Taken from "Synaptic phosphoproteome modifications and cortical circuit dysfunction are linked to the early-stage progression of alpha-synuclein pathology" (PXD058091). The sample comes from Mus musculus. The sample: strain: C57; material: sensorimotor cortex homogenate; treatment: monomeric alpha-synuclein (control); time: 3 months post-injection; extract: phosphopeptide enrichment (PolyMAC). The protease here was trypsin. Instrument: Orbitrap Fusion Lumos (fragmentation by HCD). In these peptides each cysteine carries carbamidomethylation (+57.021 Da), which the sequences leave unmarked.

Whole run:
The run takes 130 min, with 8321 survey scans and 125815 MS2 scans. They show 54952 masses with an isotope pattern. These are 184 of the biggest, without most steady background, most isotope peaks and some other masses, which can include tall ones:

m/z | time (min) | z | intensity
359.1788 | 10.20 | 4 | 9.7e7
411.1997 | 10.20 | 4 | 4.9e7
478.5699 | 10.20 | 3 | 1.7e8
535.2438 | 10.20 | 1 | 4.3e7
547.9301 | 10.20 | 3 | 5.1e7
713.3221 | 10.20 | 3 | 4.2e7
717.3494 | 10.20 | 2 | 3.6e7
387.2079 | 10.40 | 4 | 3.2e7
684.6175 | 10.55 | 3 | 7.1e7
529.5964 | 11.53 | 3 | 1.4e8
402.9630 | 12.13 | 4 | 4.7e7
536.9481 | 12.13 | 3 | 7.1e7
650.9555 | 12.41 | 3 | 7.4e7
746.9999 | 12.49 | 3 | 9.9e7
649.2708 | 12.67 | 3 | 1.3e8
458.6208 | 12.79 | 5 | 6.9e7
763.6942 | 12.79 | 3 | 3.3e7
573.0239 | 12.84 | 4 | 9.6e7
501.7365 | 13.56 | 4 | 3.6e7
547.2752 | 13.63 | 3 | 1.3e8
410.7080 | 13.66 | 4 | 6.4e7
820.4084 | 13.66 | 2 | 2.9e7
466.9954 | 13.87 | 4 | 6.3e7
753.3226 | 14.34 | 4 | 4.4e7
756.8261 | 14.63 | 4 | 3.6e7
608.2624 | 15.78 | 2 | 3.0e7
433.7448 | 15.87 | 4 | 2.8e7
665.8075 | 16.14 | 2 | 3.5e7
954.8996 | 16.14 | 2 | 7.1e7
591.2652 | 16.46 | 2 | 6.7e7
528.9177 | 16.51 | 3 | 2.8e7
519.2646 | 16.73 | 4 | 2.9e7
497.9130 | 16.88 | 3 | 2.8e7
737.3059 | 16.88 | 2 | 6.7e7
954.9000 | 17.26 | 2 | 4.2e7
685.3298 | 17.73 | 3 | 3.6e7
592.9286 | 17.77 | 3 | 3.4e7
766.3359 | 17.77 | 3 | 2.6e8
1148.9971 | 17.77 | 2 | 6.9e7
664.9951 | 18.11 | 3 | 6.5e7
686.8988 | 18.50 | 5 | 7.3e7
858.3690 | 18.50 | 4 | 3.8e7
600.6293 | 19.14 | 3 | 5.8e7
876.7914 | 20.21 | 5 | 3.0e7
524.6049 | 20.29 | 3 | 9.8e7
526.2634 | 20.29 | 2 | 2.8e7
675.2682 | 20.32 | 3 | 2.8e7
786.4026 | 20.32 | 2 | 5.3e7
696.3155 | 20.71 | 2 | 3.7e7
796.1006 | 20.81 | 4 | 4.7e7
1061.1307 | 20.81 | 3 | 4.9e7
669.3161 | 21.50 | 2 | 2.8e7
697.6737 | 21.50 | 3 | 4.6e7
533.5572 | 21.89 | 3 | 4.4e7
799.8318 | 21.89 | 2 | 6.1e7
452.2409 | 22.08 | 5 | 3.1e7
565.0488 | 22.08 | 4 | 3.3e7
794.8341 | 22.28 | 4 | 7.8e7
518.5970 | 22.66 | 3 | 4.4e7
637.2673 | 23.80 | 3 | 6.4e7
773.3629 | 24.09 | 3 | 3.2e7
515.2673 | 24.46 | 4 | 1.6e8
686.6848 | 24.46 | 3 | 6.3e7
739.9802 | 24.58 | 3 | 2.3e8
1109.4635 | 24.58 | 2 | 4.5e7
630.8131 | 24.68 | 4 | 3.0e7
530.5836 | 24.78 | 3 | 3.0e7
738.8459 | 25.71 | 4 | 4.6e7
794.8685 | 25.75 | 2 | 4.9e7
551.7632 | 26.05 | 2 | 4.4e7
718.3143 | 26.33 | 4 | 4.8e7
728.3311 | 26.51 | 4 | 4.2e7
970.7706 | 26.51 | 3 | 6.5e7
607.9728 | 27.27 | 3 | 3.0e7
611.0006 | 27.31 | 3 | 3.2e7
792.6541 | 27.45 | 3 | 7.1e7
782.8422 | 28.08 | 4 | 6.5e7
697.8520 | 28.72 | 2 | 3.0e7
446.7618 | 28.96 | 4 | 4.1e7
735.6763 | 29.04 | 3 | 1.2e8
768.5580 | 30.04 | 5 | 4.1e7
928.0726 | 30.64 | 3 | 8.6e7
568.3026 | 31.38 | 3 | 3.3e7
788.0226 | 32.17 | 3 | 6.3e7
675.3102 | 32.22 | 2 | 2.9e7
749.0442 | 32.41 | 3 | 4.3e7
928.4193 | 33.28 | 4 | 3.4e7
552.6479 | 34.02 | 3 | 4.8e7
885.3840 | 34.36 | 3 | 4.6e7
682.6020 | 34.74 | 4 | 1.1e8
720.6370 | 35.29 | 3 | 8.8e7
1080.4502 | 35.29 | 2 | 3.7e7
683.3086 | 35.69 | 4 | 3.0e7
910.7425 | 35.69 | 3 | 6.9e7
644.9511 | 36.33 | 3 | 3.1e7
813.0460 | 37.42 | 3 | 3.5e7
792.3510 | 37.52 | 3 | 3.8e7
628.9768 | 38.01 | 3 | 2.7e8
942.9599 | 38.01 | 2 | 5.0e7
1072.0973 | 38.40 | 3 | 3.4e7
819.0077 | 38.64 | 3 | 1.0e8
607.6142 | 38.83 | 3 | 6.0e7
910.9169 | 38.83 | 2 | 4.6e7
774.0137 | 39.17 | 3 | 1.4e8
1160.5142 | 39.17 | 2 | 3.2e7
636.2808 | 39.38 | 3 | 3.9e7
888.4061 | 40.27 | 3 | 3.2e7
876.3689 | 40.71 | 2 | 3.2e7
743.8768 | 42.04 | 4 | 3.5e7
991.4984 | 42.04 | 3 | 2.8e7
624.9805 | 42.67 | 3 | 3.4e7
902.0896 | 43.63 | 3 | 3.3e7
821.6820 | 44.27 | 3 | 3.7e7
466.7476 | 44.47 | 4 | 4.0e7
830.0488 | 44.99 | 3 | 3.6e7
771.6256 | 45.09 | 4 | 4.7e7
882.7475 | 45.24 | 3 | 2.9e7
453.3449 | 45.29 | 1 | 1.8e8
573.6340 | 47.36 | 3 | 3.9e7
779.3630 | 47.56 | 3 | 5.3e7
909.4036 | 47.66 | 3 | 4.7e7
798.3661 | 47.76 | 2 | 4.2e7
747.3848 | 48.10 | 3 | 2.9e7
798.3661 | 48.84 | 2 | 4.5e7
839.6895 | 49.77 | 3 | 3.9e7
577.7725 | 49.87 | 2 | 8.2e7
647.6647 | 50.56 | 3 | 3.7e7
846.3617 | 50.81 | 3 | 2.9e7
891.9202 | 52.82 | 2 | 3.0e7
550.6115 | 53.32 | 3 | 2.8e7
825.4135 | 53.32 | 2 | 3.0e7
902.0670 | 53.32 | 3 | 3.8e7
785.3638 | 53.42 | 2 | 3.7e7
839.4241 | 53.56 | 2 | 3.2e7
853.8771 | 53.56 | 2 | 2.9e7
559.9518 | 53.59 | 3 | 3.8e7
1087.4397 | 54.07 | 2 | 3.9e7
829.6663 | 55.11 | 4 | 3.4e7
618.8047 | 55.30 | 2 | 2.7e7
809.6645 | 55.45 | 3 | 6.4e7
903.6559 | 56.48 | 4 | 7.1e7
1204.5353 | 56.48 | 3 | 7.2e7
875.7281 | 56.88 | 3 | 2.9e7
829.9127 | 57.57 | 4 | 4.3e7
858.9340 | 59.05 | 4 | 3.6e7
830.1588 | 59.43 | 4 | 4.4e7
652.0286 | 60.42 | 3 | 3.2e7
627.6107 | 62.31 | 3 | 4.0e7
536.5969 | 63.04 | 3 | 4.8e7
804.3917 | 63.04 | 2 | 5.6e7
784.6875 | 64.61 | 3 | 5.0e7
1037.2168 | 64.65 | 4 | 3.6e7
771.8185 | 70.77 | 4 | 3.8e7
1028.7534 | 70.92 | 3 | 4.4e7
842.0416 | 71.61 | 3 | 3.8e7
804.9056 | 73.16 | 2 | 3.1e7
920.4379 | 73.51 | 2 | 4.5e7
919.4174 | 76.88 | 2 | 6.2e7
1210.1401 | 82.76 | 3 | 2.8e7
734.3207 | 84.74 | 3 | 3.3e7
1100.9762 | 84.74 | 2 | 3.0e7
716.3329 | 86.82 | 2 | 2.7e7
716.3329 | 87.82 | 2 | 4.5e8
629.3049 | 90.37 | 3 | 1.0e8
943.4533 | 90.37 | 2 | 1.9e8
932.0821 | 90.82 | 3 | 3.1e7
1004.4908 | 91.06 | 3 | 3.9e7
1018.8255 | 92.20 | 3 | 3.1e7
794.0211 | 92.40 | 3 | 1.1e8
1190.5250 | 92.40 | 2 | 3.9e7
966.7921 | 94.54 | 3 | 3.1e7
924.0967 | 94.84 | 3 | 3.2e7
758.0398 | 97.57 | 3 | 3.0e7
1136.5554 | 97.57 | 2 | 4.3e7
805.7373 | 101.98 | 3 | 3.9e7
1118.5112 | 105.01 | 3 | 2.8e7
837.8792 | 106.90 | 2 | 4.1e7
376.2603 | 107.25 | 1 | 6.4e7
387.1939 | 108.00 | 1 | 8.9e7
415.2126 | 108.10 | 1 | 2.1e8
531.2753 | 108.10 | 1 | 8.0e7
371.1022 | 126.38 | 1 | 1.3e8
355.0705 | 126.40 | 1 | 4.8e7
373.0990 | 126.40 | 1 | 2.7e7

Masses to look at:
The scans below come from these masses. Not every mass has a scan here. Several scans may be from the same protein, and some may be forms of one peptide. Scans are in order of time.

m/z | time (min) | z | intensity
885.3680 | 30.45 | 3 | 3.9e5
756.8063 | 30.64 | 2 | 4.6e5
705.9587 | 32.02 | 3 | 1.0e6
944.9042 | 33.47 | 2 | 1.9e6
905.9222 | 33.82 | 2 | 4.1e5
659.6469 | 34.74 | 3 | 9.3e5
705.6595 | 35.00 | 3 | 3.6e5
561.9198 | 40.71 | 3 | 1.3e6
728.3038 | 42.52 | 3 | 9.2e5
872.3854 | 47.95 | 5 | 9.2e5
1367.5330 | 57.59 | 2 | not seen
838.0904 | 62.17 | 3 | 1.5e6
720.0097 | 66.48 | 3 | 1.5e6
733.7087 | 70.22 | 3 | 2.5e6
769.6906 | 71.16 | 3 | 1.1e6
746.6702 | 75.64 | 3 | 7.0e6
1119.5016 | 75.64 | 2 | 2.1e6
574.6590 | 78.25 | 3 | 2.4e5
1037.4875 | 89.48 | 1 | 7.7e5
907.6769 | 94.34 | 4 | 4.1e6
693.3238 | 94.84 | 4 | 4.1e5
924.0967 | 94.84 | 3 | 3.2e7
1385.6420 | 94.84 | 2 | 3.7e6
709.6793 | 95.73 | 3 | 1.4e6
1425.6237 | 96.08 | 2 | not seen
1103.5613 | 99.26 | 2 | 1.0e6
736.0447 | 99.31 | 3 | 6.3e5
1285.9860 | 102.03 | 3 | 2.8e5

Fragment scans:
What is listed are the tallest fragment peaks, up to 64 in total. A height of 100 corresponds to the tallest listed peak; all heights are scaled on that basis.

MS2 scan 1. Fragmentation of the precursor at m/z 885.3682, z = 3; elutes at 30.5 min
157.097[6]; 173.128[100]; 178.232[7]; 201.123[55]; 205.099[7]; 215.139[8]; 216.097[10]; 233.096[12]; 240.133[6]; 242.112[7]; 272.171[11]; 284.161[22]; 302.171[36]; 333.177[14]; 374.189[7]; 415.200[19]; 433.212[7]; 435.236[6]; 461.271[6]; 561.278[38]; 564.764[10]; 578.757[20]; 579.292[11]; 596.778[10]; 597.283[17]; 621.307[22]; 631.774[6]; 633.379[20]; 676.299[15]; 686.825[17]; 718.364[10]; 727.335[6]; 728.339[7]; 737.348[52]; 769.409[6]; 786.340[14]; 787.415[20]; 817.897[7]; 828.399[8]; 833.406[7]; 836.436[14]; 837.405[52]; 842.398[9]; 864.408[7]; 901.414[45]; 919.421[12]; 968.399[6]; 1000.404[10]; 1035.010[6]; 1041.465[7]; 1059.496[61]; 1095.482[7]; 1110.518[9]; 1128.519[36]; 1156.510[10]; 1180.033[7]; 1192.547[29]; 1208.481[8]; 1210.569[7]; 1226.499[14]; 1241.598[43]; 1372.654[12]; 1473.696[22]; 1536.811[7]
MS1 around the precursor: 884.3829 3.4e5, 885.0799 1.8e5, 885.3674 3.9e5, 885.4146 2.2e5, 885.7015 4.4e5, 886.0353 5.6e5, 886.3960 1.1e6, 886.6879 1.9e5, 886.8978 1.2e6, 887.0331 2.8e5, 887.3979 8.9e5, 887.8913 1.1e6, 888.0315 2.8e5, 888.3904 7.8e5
Match: TVMSGENADEASTAPGHPQDGS(+79.97)YPR, probability 90%
From: Potassium voltage-gated channel subfamily A member 1 (Kcna1, P16388)
Peak labels: y_2 272.171; y_3 435.236; y_18^2 968.399; b_2 201.123; y_5-H3PO4 561.278; y_6-H3PO4 676.299; y_8-H3PO4 901.414; y_10-H3PO4 1095.482; y_11-H3PO4 1192.547; y_11-H3PO4^2 596.778; y_18-H3PO4^2 919.421; a_2 173.128

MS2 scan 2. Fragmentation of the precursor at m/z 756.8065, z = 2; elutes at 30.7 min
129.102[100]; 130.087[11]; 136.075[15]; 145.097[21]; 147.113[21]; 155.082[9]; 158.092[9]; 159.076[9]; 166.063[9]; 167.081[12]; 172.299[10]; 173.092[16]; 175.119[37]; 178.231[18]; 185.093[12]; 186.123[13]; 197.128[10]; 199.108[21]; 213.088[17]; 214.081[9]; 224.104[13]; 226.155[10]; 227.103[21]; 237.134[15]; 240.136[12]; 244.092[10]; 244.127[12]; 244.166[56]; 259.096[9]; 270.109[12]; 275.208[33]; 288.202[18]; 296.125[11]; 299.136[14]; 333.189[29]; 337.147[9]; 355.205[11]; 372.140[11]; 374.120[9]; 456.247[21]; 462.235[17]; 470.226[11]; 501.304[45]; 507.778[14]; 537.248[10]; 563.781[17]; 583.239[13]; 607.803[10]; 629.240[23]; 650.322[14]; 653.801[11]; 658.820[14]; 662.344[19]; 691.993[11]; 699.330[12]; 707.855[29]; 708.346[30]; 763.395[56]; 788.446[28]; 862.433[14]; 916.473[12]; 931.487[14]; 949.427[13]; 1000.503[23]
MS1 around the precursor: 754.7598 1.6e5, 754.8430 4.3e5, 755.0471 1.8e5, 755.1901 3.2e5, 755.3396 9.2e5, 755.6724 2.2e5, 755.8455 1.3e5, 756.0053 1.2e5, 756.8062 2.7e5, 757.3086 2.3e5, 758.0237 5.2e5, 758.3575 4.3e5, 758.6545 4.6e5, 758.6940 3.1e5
Match: TAS(+79.97)GSS(+79.97)VTSLEGTR, probability 60%; alternatively TASGS(+79.97)S(+79.97)VTSLEGTR, probability 30%
From: Protein NDRG1 (Ndrg1, Q62433)
Peak labels (best match): y_1 175.119; y_3 333.189; y_4 462.235; y_6 662.344; y_7 763.395; b_2 173.092; y_1-NH3 158.092; y_9-H3PO4 931.487; b_2-H2O 155.082; b_4-H3PO4 299.136; a_2 145.097

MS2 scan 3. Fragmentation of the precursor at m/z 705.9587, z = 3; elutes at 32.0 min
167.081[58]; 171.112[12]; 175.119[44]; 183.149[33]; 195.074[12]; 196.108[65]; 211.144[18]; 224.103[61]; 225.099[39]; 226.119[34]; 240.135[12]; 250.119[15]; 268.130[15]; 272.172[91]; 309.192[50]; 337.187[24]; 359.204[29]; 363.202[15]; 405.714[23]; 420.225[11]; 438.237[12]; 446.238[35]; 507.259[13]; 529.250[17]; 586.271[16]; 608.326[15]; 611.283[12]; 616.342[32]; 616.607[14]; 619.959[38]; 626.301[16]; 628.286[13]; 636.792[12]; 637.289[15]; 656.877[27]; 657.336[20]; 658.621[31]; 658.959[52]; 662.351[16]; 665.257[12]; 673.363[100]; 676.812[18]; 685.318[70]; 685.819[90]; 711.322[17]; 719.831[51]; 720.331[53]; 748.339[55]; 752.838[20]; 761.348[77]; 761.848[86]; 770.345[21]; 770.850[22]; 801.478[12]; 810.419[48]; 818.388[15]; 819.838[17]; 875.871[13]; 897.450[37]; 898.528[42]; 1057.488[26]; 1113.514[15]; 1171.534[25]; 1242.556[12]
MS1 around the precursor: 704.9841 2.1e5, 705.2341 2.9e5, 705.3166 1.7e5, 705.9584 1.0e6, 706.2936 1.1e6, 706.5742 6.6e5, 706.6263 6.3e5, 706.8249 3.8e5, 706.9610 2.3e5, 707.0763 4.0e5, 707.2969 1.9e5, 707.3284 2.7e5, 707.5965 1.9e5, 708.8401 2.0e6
Match: TS(+79.97)PLTS(+79.97)PTNCSHGGLSPSR, probability 85%; alternatively T(+79.97)SPLTS(+79.97)PTNCSHGGLSPSR, probability 10%
From: CLIP-associating protein 1 (Clasp1, Q80TV8)
Peak labels (best match): y_1 175.119; y_3 359.204; y_4 446.238; y_6 616.342; y_7 673.363; y_7^2 337.187; y_8 810.419; y_8^2 405.714; y_9 897.450; y_10 1057.488; y_10^2 529.250; y_11 1171.534; y_11^2 586.271; y_12^2 636.792; y_13^2 685.318; y_16^2 875.871; y_17^3 616.607; y_12-NH3^2 628.286; y_13-NH3^2 676.812; y_14-H3PO4^2 719.831; y_15-H3PO4^2 770.345; b_3-H3PO4 268.130; y_12^2 isotope 637.289; y_13^2 isotope 685.819; y_14-H3PO4^2 isotope 720.331; y_15-H3PO4^2 isotope 770.850

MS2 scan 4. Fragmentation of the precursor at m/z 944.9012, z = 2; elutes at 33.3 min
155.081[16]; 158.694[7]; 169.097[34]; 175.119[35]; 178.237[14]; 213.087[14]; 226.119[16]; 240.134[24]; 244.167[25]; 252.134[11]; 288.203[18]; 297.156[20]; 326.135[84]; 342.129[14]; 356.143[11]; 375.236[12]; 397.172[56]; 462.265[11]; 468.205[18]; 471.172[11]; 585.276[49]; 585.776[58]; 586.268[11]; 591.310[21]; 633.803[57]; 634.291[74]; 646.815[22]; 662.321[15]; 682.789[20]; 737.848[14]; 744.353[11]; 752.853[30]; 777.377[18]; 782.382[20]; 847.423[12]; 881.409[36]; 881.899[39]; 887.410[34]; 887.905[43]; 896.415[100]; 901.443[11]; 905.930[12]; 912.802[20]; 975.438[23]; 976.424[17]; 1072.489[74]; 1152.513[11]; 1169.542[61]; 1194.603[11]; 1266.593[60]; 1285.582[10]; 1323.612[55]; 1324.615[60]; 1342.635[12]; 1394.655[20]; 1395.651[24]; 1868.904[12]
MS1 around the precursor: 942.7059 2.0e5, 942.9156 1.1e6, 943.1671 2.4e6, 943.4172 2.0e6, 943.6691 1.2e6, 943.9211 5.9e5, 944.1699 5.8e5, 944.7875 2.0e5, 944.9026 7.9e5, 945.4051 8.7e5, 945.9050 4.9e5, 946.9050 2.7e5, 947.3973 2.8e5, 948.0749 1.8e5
Match: (+42.01)-ADPAAGPPPS(+79.97)EGEESTVR, probability 99%
From: Isoform Beta-II of Protein kinase C beta type (Prkcb, P68404-2) (or a close relative)
Peak labels: y_1 175.119; y_3 375.236; y_4 462.265; y_5 591.310; y_7 777.377; y_12^2 682.789; b_3 326.135; b_4 397.172; b_5 468.205; y_9-H3PO4 975.438; y_10-H3PO4 1072.489; y_11-H3PO4 1169.542; y_11-H3PO4^2 585.276; y_12-H3PO4 1266.593; y_12-H3PO4^2 633.803; y_13-H3PO4 1323.612; y_14-H3PO4 1394.655; int GP 155.081; int PA 169.097; int DP 213.087; int AGP 226.119; int PAA 240.134; int GPP 252.134; int PAAG 297.156; y_11-H3PO4^2 isotope 585.776; y_13-H3PO4 isotope 1324.615; y_14-H3PO4 isotope 1395.651

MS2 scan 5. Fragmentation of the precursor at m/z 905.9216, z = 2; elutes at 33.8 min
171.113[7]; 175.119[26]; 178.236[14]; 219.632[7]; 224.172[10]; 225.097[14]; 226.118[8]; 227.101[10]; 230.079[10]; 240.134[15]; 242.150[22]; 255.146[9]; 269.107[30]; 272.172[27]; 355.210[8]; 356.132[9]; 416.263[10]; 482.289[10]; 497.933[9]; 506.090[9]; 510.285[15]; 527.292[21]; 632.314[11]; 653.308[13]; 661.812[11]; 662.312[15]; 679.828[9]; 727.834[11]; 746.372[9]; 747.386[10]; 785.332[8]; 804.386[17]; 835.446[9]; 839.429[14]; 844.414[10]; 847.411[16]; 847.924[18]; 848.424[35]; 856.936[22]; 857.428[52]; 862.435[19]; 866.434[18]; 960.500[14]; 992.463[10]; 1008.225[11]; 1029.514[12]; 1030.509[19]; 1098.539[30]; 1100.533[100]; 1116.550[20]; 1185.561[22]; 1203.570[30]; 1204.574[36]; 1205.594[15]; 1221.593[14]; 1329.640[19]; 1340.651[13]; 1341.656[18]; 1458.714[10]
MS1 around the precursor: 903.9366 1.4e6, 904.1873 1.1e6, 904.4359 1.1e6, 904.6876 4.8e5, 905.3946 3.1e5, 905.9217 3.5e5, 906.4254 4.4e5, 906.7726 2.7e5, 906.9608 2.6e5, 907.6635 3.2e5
Match: KLMHSSS(+79.97)LTNSCIPR, probability 90%; alternatively KLMHSS(+79.97)SLTNSCIPR, probability 5%
From: Phosphodiesterase (Pde4d, E9PVU7)
Peak labels (best match): y_1 175.119; y_2 272.172; y_5 632.314; y_6 746.372; y_7 847.411; y_8 960.500; y_13^2 785.332; b_4 510.285; y_2-NH3 255.146; y_9-H3PO4 1029.514; y_10-H3PO4 1116.550; y_11-H3PO4 1203.570; y_12-H3PO4 1340.651; b_2-H2O 224.172; b_3-H2O 355.210; a_4 482.289; precursor-H3PO4^2 856.936; y_11-H3PO4 isotope 1204.574; y_12-H3PO4 isotope 1341.656

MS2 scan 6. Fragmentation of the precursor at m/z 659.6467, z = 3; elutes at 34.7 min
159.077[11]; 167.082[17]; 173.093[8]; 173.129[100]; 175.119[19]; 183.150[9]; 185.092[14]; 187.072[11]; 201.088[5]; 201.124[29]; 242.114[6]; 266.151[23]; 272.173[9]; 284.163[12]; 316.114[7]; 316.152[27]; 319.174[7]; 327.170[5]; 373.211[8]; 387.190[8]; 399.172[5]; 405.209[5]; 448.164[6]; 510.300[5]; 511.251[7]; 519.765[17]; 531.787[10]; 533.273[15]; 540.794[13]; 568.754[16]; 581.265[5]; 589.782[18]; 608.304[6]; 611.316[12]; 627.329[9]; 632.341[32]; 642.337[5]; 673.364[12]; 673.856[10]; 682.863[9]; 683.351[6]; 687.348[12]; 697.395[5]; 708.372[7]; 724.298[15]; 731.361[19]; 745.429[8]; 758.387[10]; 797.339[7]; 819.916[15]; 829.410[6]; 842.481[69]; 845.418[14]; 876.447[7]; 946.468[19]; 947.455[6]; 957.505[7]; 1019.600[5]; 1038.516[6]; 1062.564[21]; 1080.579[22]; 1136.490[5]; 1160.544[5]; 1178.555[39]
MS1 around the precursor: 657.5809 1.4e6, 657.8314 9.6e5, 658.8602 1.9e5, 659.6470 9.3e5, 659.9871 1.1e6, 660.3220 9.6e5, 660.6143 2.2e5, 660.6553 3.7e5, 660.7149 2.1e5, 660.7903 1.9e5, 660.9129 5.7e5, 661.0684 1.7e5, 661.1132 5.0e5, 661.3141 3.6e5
Match: SLDAEPSVPSAAKPSS(+79.97)PEK, probability 70%; alternatively SLDAEPSVPSAAKPS(+79.97)SPEK, probability 20%
From: Pogo transposable element with ZNF domain (Pogz, Q8BZH4)
Peak labels (best match): y_3 373.211; y_6 724.298; y_11 1178.555; y_11^2 589.782; y_14^2 731.361; b_2 201.124; b_3 316.152; b_4 387.190; b_13^2 627.329; y_11-H3PO4 1080.579; y_11-H2O 1160.544; y_11-H3PO4^2 540.794; y_11-NH3^2 581.265; a_2 173.129; int PSV-H2O 266.151; int PSV 284.163; int DAE 316.114; int PSAA 327.170

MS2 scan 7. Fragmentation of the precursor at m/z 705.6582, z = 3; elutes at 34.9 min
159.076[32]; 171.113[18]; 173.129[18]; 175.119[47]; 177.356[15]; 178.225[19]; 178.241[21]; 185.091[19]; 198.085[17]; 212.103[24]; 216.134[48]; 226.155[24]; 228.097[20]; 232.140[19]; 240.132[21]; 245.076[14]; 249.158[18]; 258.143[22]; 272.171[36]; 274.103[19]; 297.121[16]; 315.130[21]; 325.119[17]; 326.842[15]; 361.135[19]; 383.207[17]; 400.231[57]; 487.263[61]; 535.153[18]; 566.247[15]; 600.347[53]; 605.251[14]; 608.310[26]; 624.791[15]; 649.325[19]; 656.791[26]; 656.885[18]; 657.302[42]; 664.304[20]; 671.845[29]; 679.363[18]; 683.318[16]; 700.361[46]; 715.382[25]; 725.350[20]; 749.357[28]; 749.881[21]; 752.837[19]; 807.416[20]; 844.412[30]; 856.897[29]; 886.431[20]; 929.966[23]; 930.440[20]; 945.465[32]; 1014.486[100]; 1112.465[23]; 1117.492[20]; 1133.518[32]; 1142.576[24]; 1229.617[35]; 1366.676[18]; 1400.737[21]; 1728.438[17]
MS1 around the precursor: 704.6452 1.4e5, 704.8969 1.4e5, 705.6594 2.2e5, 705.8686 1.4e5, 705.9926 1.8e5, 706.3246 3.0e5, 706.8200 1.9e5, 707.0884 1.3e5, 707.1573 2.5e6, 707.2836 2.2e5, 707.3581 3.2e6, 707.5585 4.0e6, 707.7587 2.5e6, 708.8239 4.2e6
Match: ASSSADVGISKS(+79.97)TEDLSPQR, probability 95%
From: Erbin (Erbin, Q80TH2)
Peak labels: y_1 175.119; y_3 400.231; y_4 487.263; y_5 600.347; y_7 844.412; y_8 945.465; y_9 1112.465; y_11^2 664.304; y_13^2 749.357; b_2 159.076; y_3-NH3 383.207; y_9-H3PO4 1014.486; y_10-H3PO4 1142.576; y_11-H3PO4 1229.617; y_13-H3PO4^2 700.361; y_15-H3PO4^2 807.416; y_18-H3PO4^2 929.966; b_3-H2O 228.097; b_4-H2O 315.130; int GI 171.113; int SP 185.091; int SK 216.134; int ED 245.076; int GIS 258.143; int SAD 274.103; int SSAD 361.135

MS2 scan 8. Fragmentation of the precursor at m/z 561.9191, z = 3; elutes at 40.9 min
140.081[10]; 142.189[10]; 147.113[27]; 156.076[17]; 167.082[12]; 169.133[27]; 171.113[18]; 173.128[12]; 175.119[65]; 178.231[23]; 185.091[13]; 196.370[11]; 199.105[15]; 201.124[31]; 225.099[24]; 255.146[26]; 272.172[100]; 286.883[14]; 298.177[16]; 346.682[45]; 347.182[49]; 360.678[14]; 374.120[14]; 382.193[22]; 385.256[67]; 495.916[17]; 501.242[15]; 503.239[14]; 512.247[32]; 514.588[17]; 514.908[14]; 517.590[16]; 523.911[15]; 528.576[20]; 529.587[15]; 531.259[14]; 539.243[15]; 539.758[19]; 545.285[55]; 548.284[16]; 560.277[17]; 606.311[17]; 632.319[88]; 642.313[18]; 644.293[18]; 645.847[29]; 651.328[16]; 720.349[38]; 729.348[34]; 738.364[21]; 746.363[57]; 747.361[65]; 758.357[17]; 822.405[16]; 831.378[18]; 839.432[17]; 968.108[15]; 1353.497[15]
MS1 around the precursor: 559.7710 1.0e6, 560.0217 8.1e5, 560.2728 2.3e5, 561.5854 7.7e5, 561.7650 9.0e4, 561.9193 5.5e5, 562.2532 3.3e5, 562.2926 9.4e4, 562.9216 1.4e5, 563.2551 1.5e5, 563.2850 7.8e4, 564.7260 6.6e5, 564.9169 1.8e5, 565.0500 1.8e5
Match: LMHSSS(+79.97)LTNSCIPR as its M+1 isotope, probability 50%; alternatively LMHSS(+79.97)SLTNSCIPR as its M+1 isotope, probability 20%; alternatively LMHS(+79.97)SSLTNSCIPR as its M+1 isotope, probability 20%
From: Phosphodiesterase (Pde4d, E9PVU7)
Peak labels (best match): y_1 175.119; y_2 272.172; y_3 385.256; y_4 545.285; y_5 632.319; y_6 746.363; b_3 382.193; y_2-NH3 255.146; b_7-H3PO4 738.364; y_6 isotope 747.361

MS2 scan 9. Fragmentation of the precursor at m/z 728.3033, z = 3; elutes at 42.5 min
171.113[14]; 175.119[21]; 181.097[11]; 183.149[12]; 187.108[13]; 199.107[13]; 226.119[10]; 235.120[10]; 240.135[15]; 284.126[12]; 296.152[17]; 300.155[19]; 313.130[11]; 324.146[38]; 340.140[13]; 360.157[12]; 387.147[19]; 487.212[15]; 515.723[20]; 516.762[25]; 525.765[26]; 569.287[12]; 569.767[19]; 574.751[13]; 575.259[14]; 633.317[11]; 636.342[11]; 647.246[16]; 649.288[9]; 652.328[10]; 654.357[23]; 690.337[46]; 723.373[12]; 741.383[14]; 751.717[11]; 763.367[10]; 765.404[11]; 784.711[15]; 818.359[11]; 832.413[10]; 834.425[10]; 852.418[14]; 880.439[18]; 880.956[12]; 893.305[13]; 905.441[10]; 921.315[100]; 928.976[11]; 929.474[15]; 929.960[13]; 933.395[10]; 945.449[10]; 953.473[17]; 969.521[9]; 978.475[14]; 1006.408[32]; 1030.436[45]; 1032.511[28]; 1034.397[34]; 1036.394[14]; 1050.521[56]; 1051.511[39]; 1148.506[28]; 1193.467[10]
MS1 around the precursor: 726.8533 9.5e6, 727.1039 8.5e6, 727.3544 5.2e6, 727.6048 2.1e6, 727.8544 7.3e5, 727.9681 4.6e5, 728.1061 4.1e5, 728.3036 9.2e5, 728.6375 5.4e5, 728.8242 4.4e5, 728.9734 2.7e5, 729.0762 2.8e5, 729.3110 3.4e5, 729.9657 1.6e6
Match: HWYCCGGLPTES(+79.97)PHSSVK as its M+1 isotope, probability 90%; alternatively HWYCCGGLPT(+79.97)ESPHSSVK as its M+1 isotope, probability 5%
From: Adhesion G protein-coupled receptor L2 (Adgrl2, Q8JZZ7)
Peak labels (best match): y_6 654.357; y_10 1148.506; y_10^2 574.751; b_2 324.146; b_3 487.212; b_4 647.246; b_7 921.315; b_8 1034.397; y_6-H2O 636.342; y_7-H3PO4 723.373; y_8-H3PO4 852.418; y_9-H3PO4 953.473; y_10-H3PO4 1050.521; y_10-H3PO4^2 525.765; a_2 296.152; a_8 1006.408

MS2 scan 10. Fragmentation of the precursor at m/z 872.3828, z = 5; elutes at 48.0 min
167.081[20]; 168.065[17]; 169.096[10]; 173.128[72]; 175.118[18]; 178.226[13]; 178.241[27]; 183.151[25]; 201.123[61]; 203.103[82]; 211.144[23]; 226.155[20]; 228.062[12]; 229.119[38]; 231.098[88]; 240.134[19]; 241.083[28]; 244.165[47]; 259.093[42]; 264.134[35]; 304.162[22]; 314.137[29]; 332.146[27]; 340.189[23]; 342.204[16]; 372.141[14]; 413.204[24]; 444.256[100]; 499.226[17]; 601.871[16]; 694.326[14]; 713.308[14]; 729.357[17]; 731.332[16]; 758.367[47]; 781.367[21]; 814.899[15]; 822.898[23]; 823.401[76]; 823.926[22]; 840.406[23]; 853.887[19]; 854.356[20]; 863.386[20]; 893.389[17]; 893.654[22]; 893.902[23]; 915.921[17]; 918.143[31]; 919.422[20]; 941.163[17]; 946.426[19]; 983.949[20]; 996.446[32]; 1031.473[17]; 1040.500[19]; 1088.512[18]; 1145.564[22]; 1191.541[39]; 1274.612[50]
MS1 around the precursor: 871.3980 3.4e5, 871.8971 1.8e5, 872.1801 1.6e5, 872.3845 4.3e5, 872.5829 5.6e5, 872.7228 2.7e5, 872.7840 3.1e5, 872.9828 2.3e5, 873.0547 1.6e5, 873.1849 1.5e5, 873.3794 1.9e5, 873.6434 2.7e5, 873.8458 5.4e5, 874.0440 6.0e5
Match: unassigned

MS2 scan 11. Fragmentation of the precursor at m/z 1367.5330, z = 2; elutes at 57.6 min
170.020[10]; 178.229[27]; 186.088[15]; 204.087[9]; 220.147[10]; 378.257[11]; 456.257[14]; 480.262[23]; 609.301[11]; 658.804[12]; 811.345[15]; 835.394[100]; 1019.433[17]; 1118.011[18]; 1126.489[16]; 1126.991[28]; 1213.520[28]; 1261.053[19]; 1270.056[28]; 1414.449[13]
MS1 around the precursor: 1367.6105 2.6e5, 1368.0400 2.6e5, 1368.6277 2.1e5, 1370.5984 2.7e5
Match: GQT(+79.97)PLTEGSEDLDGHS(+79.97)DPEESFAR, probability 60%; alternatively GQTPLTEGS(+79.97)EDLDGHS(+79.97)DPEESFAR, probability 20%; alternatively GQTPLT(+79.97)EGSEDLDGHS(+79.97)DPEESFAR, probability 10%
From: Reticulophagy regulator 3 (Retreg3, Q9CQV4)
Peak labels (best match): y_4 480.262; y_5 609.301; y_7 835.394; b_2 186.088; y_9-H3PO4 1019.433; y_11-H3PO4 1213.520

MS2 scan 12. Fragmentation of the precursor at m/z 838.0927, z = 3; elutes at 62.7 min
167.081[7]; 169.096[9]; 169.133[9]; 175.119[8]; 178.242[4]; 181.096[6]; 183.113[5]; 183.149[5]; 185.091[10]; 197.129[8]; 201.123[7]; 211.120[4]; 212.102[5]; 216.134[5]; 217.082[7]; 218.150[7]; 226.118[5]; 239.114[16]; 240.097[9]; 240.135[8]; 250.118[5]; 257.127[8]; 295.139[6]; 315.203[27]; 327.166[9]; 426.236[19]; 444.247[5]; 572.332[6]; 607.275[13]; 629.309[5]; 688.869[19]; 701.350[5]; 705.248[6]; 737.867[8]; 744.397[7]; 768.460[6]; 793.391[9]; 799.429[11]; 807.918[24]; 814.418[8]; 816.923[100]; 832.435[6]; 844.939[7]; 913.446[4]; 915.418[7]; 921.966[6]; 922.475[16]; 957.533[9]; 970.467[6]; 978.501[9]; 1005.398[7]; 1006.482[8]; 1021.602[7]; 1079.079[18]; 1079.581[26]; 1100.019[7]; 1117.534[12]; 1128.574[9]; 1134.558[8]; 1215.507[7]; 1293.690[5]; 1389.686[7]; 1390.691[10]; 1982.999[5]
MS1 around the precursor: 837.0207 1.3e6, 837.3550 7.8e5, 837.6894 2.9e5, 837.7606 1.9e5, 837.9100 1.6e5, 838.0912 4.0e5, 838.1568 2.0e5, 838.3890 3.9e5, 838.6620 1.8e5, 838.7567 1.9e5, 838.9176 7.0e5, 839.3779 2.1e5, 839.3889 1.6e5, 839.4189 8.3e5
Match: QQPYQMRPSLYALS(+79.97)PVKEPAK as its M+1 isotope, probability 85%
From: Synaptopodin (Synpo, Q8CC35)
Peak labels: y_2 218.150; y_3 315.203; y_4 444.247; y_5 572.332; y_7 768.460; b_2 257.127; b_16^2 970.467; y_2-NH3 201.123; y_4-H2O 426.236; y_10-H3PO4 1021.602; y_19-H3PO4^2 1079.079; b_2-H2O 239.114; b_2-NH3 240.097; b_7-NH3 915.418; y_19-H3PO4^2 isotope 1079.581

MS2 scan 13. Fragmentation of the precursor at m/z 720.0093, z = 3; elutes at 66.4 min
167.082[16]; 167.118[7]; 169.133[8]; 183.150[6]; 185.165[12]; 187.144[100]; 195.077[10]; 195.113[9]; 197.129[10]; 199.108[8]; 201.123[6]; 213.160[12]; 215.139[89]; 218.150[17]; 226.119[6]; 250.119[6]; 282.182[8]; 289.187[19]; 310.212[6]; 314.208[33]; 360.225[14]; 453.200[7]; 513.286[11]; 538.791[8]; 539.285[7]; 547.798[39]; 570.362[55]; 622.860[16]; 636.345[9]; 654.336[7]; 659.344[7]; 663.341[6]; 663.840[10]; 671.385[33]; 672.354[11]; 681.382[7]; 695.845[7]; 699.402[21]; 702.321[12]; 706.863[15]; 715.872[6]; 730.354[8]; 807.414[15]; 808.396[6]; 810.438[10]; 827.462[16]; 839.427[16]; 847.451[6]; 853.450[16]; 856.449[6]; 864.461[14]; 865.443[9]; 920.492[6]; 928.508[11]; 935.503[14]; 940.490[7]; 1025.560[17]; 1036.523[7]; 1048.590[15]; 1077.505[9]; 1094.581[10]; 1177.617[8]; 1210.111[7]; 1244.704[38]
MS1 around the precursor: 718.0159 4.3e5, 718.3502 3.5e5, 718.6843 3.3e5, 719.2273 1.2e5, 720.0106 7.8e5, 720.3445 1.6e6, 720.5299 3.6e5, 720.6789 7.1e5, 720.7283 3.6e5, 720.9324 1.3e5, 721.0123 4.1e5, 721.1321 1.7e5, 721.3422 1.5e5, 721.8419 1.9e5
Match: TLVLSSS(+79.97)PTS(+79.97)PTQEPLAAAK, probability 75%; alternatively TLVLS(+79.97)SSPTS(+79.97)PTQEPLAAAK, probability 10%; alternatively TLVLSS(+79.97)SPTS(+79.97)PTQEPLAAAK, probability 10%
From: Rab-3A-interacting protein (Rab3ip, Q68EF0)
Peak labels (best match): y_2 218.150; y_3 289.187; y_4 360.225; y_6 570.362; y_7 699.402; y_8 827.462; y_9 928.508; y_10 1025.560; y_10^2 513.286; b_2 215.139; b_3 314.208; y_2-NH3 201.123; y_8-NH3 810.438; y_11-H3PO4 1094.581; y_11-H3PO4^2 547.798; b_2-H2O 197.129; a_2 187.144; int LV-CO 185.165; int PT 199.108; int LV 213.160; int PLA 282.182

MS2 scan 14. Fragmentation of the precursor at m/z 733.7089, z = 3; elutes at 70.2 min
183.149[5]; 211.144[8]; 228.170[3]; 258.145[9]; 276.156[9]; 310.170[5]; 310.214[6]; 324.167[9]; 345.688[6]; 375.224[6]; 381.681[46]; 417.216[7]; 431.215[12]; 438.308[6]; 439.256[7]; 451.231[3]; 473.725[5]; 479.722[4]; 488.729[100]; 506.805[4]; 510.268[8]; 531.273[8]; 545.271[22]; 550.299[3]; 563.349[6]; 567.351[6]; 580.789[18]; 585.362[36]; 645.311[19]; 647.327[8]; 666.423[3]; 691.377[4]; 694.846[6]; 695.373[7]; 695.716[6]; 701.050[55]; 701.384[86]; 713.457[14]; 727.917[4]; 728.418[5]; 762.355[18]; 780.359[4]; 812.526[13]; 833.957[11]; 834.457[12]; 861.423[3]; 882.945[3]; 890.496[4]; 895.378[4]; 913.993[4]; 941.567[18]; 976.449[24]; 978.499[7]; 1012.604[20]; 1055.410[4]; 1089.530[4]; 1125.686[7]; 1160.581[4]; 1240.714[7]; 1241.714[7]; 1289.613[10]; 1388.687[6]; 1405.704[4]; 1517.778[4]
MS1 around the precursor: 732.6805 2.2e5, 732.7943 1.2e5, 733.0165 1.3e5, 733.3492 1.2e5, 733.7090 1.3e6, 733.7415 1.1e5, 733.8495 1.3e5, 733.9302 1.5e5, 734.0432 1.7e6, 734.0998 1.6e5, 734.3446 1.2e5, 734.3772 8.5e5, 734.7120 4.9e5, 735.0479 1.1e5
Match: (+42.01)-S(+79.97)RELHDVDLAEVKPLVEK, probability 99%
From: Protein NDRG1 (Ndrg1, Q62433)
Peak labels: y_2 276.156; y_3 375.224; y_5 585.362; y_6 713.457; y_7 812.526; y_8 941.567; y_9 1012.604; y_9^2 506.805; y_10 1125.686; y_10^2 563.349; y_11 1240.714; y_2-H2O 258.145; y_5-H2O 567.351; b_4-H3PO4 510.268; b_5-H3PO4 647.327; b_5-H3PO4^2 324.167; b_6-H3PO4 762.355; b_6-H3PO4^2 381.681; b_7-H3PO4 861.423; b_7-H3PO4^2 431.215; b_8-H3PO4 976.449; b_8-H3PO4^2 488.729; b_9-H3PO4 1089.530; b_9-H3PO4^2 545.271; b_10-H3PO4 1160.581; b_10-H3PO4^2 580.789; b_11-H3PO4 1289.613; b_11-H3PO4^2 645.311; b_12-H3PO4 1388.687; b_12-H3PO4^2 694.846; precursor-H3PO4^3 701.050; int PL-CO 183.149; int PL 211.144; int VK 228.170; int PLV 310.214; int VKPL 438.308; int PLVE 439.256; precursor-H3PO4^3 isotope 701.384; y_11 isotope 1241.714

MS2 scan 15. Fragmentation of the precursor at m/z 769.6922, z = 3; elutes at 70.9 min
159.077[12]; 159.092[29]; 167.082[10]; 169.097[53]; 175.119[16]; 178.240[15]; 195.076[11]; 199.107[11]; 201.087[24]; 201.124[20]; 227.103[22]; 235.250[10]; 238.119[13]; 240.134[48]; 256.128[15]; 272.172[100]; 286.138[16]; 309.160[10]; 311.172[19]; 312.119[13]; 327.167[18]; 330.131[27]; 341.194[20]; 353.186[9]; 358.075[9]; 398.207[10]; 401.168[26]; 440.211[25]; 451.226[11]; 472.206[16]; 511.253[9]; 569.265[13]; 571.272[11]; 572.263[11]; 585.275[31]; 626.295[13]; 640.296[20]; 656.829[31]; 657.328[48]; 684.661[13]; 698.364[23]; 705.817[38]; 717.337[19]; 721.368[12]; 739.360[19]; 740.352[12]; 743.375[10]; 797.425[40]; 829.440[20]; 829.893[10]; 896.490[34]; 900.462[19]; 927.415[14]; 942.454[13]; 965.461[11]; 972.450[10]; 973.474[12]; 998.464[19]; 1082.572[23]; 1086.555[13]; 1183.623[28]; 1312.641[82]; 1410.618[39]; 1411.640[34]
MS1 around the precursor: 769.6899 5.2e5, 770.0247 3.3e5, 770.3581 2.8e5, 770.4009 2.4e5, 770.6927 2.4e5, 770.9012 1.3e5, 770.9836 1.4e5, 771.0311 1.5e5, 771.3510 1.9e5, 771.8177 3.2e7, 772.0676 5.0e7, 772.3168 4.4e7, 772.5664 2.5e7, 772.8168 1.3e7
Match: ASPAAAEEAVPEWASCLKS(+79.97)PR, probability 98%
From: Synaptopodin (Synpo, Q8CC35)
Peak labels: y_1 175.119; y_2 272.172; y_7 927.415; y_8 998.464; y_11 1410.618; y_11^2 705.817; b_2 159.077; b_3 256.128; b_4 327.167; b_5 398.207; y_3-H3PO4 341.194; y_7-H3PO4 829.440; y_8-H3PO4 900.462; y_9-H3PO4 1086.555; y_11-H3PO4 1312.641; y_11-H3PO4^2 656.829; b_3-H2O 238.119; b_4-H2O 309.160; b_6-H2O 451.226; int PAA 240.134; int PAAA 311.172; int AEE-H2O 312.119; int AEE 330.131; int AAEE 401.168; int PAAAE 440.211; imm(W) 159.092; y_11-H3PO4^2 isotope 657.328

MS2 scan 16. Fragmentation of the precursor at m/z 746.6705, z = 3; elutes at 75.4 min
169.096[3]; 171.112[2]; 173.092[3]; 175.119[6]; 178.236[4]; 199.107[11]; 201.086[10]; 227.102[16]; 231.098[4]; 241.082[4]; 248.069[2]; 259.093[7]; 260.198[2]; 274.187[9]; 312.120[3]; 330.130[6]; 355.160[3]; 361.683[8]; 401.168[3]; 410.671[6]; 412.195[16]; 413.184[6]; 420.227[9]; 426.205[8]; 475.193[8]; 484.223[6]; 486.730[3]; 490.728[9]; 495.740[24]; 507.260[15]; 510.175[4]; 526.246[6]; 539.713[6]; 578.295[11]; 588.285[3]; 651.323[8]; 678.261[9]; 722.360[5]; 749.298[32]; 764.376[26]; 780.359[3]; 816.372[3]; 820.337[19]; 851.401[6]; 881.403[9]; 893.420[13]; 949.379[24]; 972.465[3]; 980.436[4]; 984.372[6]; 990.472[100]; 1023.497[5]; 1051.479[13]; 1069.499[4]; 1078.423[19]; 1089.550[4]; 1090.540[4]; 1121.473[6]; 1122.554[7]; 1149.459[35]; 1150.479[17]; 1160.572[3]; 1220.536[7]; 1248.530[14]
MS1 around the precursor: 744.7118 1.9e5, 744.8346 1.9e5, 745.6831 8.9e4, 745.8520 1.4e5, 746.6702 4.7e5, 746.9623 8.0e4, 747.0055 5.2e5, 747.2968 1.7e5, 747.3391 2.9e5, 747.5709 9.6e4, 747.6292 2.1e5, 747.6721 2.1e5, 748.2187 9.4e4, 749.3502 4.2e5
Match: DRAS(+79.97)PAAAEEAVPEWASCLK, probability 99%
From: Synaptopodin (Synpo, Q8CC35)
Peak labels: y_2 260.198; y_3 420.227; y_4 507.260; y_5 578.295; y_6 764.376; y_7 893.420; y_8 990.472; y_8^2 495.740; y_9 1089.550; y_10 1160.572; b_4 510.175; b_6 678.261; b_7 749.298; b_8 820.337; b_8^2 410.671; b_9 949.379; b_9^2 475.193; b_10 1078.423; b_10^2 539.713; b_11 1149.459; b_12 1248.530; y_8-H2O 972.465; y_8-H2O^2 486.730; b_4-H3PO4 412.195; b_7-H3PO4 651.323; b_8-H3PO4 722.360; b_8-H3PO4^2 361.683; b_9-H3PO4 851.401; b_9-H3PO4^2 426.205; b_10-H3PO4 980.436; b_10-H3PO4^2 490.728; b_11-H3PO4 1051.479; b_11-H3PO4^2 526.246; a_12 1220.536; int PA 169.096; int AV 171.112; int AE-CO 173.092; int PE-CO 199.107; int AE 201.086; int PE 227.102; int EE-CO 231.098; int EE-H2O 241.082; int SC 248.069; int EE 259.093; int AEE-H2O 312.120; int AEE 330.130; int AAEE 401.168; int PEW 413.184; int PEWA 484.223

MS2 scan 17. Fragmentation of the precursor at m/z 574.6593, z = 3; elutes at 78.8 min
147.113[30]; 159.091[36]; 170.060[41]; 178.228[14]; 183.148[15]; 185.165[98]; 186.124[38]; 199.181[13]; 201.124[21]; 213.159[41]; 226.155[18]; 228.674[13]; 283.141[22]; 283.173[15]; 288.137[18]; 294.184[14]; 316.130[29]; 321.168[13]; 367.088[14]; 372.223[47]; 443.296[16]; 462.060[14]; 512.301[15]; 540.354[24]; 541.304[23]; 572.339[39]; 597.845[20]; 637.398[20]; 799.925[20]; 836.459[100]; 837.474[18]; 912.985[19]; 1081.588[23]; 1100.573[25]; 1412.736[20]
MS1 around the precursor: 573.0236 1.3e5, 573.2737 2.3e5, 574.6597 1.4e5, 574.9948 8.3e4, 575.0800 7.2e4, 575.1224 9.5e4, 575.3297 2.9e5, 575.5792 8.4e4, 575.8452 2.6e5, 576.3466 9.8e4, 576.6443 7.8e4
Match: WEVLIGSTHILTPQK, probability 90%
From: Syntaxin-binding protein 1 (Stxbp1, O08599)
Peak labels: y_1 147.113; y_3 372.223; y_10 1081.588; y_10^2 541.304; y_11^2 597.845; b_2 316.130; a_2 288.137; imm(W) 159.091

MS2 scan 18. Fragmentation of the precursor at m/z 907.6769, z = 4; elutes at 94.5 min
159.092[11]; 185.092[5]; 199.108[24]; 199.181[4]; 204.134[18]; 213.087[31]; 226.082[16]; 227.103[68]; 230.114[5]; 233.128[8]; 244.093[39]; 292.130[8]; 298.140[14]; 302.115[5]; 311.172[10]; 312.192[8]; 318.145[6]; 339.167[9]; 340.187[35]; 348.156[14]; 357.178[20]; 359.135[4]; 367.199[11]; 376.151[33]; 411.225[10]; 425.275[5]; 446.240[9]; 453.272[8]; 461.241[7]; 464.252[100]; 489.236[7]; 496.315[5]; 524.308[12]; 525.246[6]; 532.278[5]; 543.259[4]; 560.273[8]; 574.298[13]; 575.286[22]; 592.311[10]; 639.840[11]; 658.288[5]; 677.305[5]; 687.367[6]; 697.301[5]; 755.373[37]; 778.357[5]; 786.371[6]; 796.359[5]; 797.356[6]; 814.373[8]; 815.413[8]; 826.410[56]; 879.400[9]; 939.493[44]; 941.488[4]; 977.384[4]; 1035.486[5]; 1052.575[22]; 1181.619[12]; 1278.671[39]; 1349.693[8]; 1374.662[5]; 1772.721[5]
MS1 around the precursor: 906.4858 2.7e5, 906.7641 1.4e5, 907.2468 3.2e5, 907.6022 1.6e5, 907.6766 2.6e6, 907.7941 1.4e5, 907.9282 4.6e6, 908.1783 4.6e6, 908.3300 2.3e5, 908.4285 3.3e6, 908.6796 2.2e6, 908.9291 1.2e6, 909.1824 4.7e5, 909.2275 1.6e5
Match: ENIWDGVTTKTFCGT(+79.97)PDYIAPEIIAYQPYGK, probability 75%; alternatively ENIWDGVTTKTFCGTPDY(+79.97)IAPEIIAYQPYGK, probability 5%; alternatively ENIWDGVTTKT(+79.97)FCGTPDYIAPEIIAYQPYGK, probability 5%; alternatively ENIWDGVTT(+79.97)KTFCGTPDYIAPEIIAYQPYGK, probability 5%
From: Isoform Beta-II of Protein kinase C beta type (Prkcb, P68404-2) (or a close relative)
Peak labels (best match): y_2 204.134; y_3 367.199; y_4 464.252; y_5 592.311; y_6 755.373; y_7 826.410; y_8 939.493; y_9 1052.575; y_10 1181.619; y_11 1278.671; y_11^2 639.840; b_2 244.093; b_3 357.178; b_4 543.259; b_5 658.288; b_7 814.373; y_4-H2O 446.240; y_5-NH3 575.286; b_2-H2O 226.082; b_3-H2O 339.167; b_4-H2O 525.246; b_6-H2O 697.301; b_7-H2O 796.359; b_7-NH3 797.356; b_12-H2O 1374.662; b_15-H2O 1772.721; int PD-CO 185.092; int PE-CO 199.108; int PD 213.087; int PE 227.103; int YQ 292.130; int APE 298.140; int WD 302.115; int PYG 318.145; int PEI 340.187; int WDG 359.135; int PDY 376.151; int IAPE 411.225; int PEII 453.272; int PDYI 489.236; int PEIIA 524.308; int PDYIA 560.273; int PEIIAY 687.367; imm(W) 159.092

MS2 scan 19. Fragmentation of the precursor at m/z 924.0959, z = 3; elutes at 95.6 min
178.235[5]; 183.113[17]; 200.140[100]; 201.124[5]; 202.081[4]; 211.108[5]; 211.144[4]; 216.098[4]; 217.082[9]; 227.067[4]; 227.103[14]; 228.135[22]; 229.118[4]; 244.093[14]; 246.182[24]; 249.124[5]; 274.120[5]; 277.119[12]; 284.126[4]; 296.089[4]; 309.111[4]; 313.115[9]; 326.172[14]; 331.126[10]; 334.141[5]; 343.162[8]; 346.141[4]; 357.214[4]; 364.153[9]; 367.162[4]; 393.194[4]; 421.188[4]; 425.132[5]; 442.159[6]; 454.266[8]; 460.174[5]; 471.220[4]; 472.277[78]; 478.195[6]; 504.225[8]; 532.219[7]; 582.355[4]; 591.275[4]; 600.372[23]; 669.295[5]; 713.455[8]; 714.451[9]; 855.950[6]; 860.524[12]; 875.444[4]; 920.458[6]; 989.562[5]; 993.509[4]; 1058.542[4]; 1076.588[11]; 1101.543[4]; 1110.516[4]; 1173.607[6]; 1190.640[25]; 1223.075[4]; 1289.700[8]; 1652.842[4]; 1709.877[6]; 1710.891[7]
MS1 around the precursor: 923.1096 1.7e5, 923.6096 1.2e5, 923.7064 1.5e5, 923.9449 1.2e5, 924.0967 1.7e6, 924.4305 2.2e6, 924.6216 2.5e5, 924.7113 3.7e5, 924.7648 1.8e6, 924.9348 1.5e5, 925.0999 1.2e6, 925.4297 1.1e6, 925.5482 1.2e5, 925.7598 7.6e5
Match: NIDQSEFEGFS(+79.97)FVNSEFLKPEVK, probability 90%; alternatively NIDQS(+79.97)EFEGFSFVNSEFLKPEVK, probability 10%
From: Isoform Beta-II of Protein kinase C beta type (Prkcb, P68404-2)
Peak labels (best match): y_2 246.182; y_4 472.277; y_5 600.372; y_6 713.455; y_7 860.524; y_8 989.562; y_9 1076.588; y_10 1190.640; y_11 1289.700; b_2 228.135; b_3 343.162; b_4 471.220; y_3-H2O 357.214; y_4-H2O 454.266; y_5-H2O 582.355; y_10-NH3 1173.607; y_15-H3PO4 1709.877; y_17-H3PO4^2 993.509; y_19-H3PO4^2 1101.543; y_21-H3PO4^2 1223.075; b_2-NH3 211.108; a_2 200.140; int ID-CO 201.124; int NS 202.081; int QS 216.098; int SE 217.082; int PE 227.103; int ID 229.118; int DQ 244.093; int EF-CO 249.124; int EF 277.119; int DQS-H2O 313.115; int PEV 326.172; int DQS 331.126; int FEG 334.141; int SEF-H2O 346.141; int SEF 364.153; int NSEF 478.195; y_15-H3PO4 isotope 1710.891

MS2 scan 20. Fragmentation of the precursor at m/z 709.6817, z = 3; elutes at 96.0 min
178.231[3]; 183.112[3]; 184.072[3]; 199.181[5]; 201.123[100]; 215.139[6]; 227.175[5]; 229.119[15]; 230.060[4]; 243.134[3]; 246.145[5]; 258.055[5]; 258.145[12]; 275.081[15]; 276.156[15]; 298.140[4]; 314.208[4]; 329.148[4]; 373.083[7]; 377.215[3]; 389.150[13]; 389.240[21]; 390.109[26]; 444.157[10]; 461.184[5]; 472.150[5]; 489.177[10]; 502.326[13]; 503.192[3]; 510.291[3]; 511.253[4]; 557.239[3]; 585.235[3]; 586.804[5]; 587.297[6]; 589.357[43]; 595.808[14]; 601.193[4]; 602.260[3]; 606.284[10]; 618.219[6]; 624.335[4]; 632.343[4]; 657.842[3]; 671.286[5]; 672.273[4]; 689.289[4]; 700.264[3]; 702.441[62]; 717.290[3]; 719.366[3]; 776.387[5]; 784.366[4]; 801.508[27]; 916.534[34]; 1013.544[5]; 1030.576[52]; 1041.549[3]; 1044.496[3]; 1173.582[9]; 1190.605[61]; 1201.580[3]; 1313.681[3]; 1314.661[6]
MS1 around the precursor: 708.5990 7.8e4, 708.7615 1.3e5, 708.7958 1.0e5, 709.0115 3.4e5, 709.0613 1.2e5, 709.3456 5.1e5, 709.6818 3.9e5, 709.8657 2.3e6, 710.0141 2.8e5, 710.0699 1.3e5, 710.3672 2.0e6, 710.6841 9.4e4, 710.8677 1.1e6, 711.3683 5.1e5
Match: ET(+79.97)ELRDICNDVLSLLEK, probability 90%
From: 14-3-3 protein zeta/delta (Ywhaz, P63101)
Peak labels: y_2 276.156; y_3 389.240; y_4 502.326; y_5 589.357; y_6 702.441; y_7 801.508; y_8 916.534; y_9 1030.576; y_10 1190.605; y_10^2 595.808; y_2-H2O 258.145; y_9-NH3 1013.544; y_10-NH3 1173.582; y_10-H2O^2 586.804; y_10-NH3^2 587.297; int LS-H2O 183.112; int LL-CO 199.181; int LS 201.123; int EL-CO 215.139; int LL 227.175; int DI 229.119; int EL 243.134; int CN 275.081; int LSL 314.208; int NDV 329.148; int DIC 389.150; int CND 390.109; int CNDV 489.177; int DICN 503.192

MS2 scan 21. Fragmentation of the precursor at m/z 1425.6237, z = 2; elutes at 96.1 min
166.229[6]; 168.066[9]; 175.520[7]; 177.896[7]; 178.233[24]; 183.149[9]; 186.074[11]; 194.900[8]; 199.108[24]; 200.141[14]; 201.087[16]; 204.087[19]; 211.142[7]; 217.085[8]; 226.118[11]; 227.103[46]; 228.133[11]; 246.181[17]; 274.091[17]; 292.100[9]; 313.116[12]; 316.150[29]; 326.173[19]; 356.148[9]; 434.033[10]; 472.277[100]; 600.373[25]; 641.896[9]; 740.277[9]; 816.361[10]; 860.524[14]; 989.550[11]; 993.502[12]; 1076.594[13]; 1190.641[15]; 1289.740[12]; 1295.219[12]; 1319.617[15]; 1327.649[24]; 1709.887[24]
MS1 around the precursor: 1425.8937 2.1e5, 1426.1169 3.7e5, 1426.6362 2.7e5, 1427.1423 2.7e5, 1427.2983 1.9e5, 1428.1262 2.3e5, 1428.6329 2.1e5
Against scan 19, the neutral mass is about 79.97 Da heavier. The peaks in common include that scan's b_2, y_2, y_4, y_5, y_7, y_9 and y_10.
Match: NIDQS(+79.97)EFEGFS(+79.97)FVNSEFLKPEVK, probability 99%
From: Isoform Beta-II of Protein kinase C beta type (Prkcb, P68404-2)
Peak labels: y_2 246.181; y_4 472.277; y_5 600.373; y_7 860.524; y_9 1076.594; y_10 1190.641; b_2 228.133; y_15-H3PO4 1709.887; y_17-H3PO4^2 993.502; y_22-H3PO4^2 1319.617; b_7-H3PO4 816.361; a_2 200.141; int PE-CO 199.108; int PE 227.103; int PEV 326.173

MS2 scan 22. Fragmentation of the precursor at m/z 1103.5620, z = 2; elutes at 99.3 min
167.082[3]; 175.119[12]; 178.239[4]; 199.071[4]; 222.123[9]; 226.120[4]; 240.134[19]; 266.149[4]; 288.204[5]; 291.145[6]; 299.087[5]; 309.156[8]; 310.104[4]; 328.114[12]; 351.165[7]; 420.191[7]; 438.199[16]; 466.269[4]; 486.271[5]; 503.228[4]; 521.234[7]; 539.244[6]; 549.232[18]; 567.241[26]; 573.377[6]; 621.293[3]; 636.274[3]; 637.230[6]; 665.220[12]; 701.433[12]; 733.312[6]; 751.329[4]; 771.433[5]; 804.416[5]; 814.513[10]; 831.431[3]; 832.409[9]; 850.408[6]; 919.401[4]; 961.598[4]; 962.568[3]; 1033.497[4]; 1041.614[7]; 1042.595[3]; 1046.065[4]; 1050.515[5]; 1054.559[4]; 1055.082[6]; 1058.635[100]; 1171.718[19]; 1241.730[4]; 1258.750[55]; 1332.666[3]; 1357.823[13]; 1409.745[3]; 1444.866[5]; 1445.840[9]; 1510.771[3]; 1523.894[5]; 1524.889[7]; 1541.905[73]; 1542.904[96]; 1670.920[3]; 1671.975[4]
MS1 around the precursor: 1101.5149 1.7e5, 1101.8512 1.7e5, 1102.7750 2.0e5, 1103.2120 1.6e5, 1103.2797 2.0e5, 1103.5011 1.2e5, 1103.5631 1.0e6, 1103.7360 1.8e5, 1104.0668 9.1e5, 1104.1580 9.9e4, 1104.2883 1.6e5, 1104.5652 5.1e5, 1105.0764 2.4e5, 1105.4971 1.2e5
Match: (-17.03)-QKS(+79.97)EEPSVSLPFLQTALLR, probability 99%
From: Centrosomal protein of 170 kDa (Cep170, Q6A065)
Peak labels: y_1 175.119; y_2 288.204; y_5 573.377; y_6 701.433; y_7 814.513; y_8 961.598; y_9 1058.635; y_10 1171.718; y_11 1258.750; y_12 1357.823; y_13 1444.866; y_14 1541.905; b_2 240.134; b_5 665.220; y_9-NH3 1041.614; y_11-NH3 1241.730; y_14-H2O 1523.894; y_14-NH3 1524.889; b_2-H2O 222.123; b_3-H3PO4 309.156; b_4-H3PO4 438.199; b_5-H3PO4 567.241; b_7-H3PO4 751.329; b_8-H3PO4 850.408; b_10-H3PO4 1050.515; precursor-H3PO4^2 1054.559; int PFLQ 486.271; y_14 isotope 1542.904

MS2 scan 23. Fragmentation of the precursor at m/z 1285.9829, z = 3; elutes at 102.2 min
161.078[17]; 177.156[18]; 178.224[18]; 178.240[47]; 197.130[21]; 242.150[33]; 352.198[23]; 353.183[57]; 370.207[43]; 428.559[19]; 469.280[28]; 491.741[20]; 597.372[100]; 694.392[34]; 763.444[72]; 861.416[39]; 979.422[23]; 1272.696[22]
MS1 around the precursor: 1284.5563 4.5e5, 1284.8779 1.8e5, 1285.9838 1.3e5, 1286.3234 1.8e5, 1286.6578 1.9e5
Match: QLQVINAMIDPDGTLEALNNMGFPNAILPS(+79.97)PPKQK as its M+1 isotope, probability 45%
From: Centrosomal protein of 170 kDa (Cep170, Q6A065), if the peptide is right
Peak labels: y_5 597.372; y_7 861.416; y_11 1272.696; b_2 242.150; b_3 370.207; b_4 469.280; y_7-H3PO4 763.444; b_3-H2O 352.198; b_3-NH3 353.183

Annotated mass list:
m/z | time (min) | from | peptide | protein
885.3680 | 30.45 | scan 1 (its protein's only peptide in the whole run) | TVMSGENADEASTAPGHPQDGS(+79.97)YPR | Kcna1 (rests on one peptide)
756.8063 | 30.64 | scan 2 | TAS(+79.97)GSS(+79.97)VTSLEGTR (site uncertain) | Ndrg1
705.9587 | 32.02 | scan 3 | TS(+79.97)PLTS(+79.97)PTNCSHGGLSPSR (site uncertain) | Clasp1
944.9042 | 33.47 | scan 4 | (+42.01)-ADPAAGPPPS(+79.97)EGEESTVR | Prkcb (or a close relative)
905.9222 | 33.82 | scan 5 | KLMHSSS(+79.97)LTNSCIPR (site uncertain) | Pde4d
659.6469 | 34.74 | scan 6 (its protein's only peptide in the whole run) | SLDAEPSVPSAAKPSS(+79.97)PEK (site uncertain) | Pogz (rests on one peptide)
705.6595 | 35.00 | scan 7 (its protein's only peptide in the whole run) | ASSSADVGISKS(+79.97)TEDLSPQR | Erbin (rests on one peptide)
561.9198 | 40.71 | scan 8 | LMHSSS(+79.97)LTNSCIPR as its M+1 isotope (site uncertain) | Pde4d
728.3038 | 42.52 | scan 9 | HWYCCGGLPTES(+79.97)PHSSVK as its M+1 isotope (site uncertain) | Adgrl2
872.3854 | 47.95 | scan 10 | unlabelled | -
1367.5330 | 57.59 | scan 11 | GQT(+79.97)PLTEGSEDLDGHS(+79.97)DPEESFAR (site uncertain) | Retreg3
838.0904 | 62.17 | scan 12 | QQPYQMRPSLYALS(+79.97)PVKEPAK as its M+1 isotope | Synpo
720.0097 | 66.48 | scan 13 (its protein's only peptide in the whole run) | TLVLSSS(+79.97)PTS(+79.97)PTQEPLAAAK (site uncertain) | Rab3ip (rests on one peptide)
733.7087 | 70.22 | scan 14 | (+42.01)-S(+79.97)RELHDVDLAEVKPLVEK | Ndrg1
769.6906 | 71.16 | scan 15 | ASPAAAEEAVPEWASCLKS(+79.97)PR | Synpo
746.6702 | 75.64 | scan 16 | DRAS(+79.97)PAAAEEAVPEWASCLK | Synpo
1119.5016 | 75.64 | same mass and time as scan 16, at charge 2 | DRAS(+79.97)PAAAEEAVPEWASCLK | Synpo
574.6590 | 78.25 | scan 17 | WEVLIGSTHILTPQK | Stxbp1
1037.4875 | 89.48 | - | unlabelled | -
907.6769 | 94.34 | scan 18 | ENIWDGVTTKTFCGT(+79.97)PDYIAPEIIAYQPYGK (site uncertain) | Prkcb (or a close relative)
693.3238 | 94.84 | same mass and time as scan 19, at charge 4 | NIDQSEFEGFS(+79.97)FVNSEFLKPEVK (site uncertain) | Prkcb
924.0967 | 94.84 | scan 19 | NIDQSEFEGFS(+79.97)FVNSEFLKPEVK (site uncertain) | Prkcb
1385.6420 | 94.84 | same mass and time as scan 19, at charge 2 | NIDQSEFEGFS(+79.97)FVNSEFLKPEVK (site uncertain) | Prkcb
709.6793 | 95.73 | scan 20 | ET(+79.97)ELRDICNDVLSLLEK | Ywhaz
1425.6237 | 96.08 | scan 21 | NIDQS(+79.97)EFEGFS(+79.97)FVNSEFLKPEVK | Prkcb
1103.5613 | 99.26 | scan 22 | (-17.03)-QKS(+79.97)EEPSVSLPFLQTALLR | Cep170
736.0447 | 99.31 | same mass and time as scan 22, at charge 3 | (-17.03)-QKS(+79.97)EEPSVSLPFLQTALLR | Cep170
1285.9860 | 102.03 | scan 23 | QLQVINAMIDPDGTLEALNNMGFPNAILPS(+79.97)PPKQK as its M+1 isotope (only a guess) | Cep170, if the peptide is right

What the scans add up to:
- Scans 2 and 14: 2 peptides of Protein NDRG1 (Ndrg1, Q62433). These scans cover residues 2-19 and 328-341 of its 394 residues.
- Scans 4, 18, 19 and 21: 3 peptides of Isoform Beta-II of Protein kinase C beta type (Prkcb, P68404-2). These scans cover residues 2-19, 490-520 and 650-672 of its 673 residues. 2 of the peptides could also come from a close relative.
- Scans 5 and 8: 2 peptides of Phosphodiesterase (Pde4d, E9PVU7). These scans cover residues 364-378 of its 803 residues.
- Scans 12, 15 and 16: 3 peptides of Synaptopodin (Synpo, Q8CC35). These scans cover residues 669-691 and 792-812 of its 929 residues.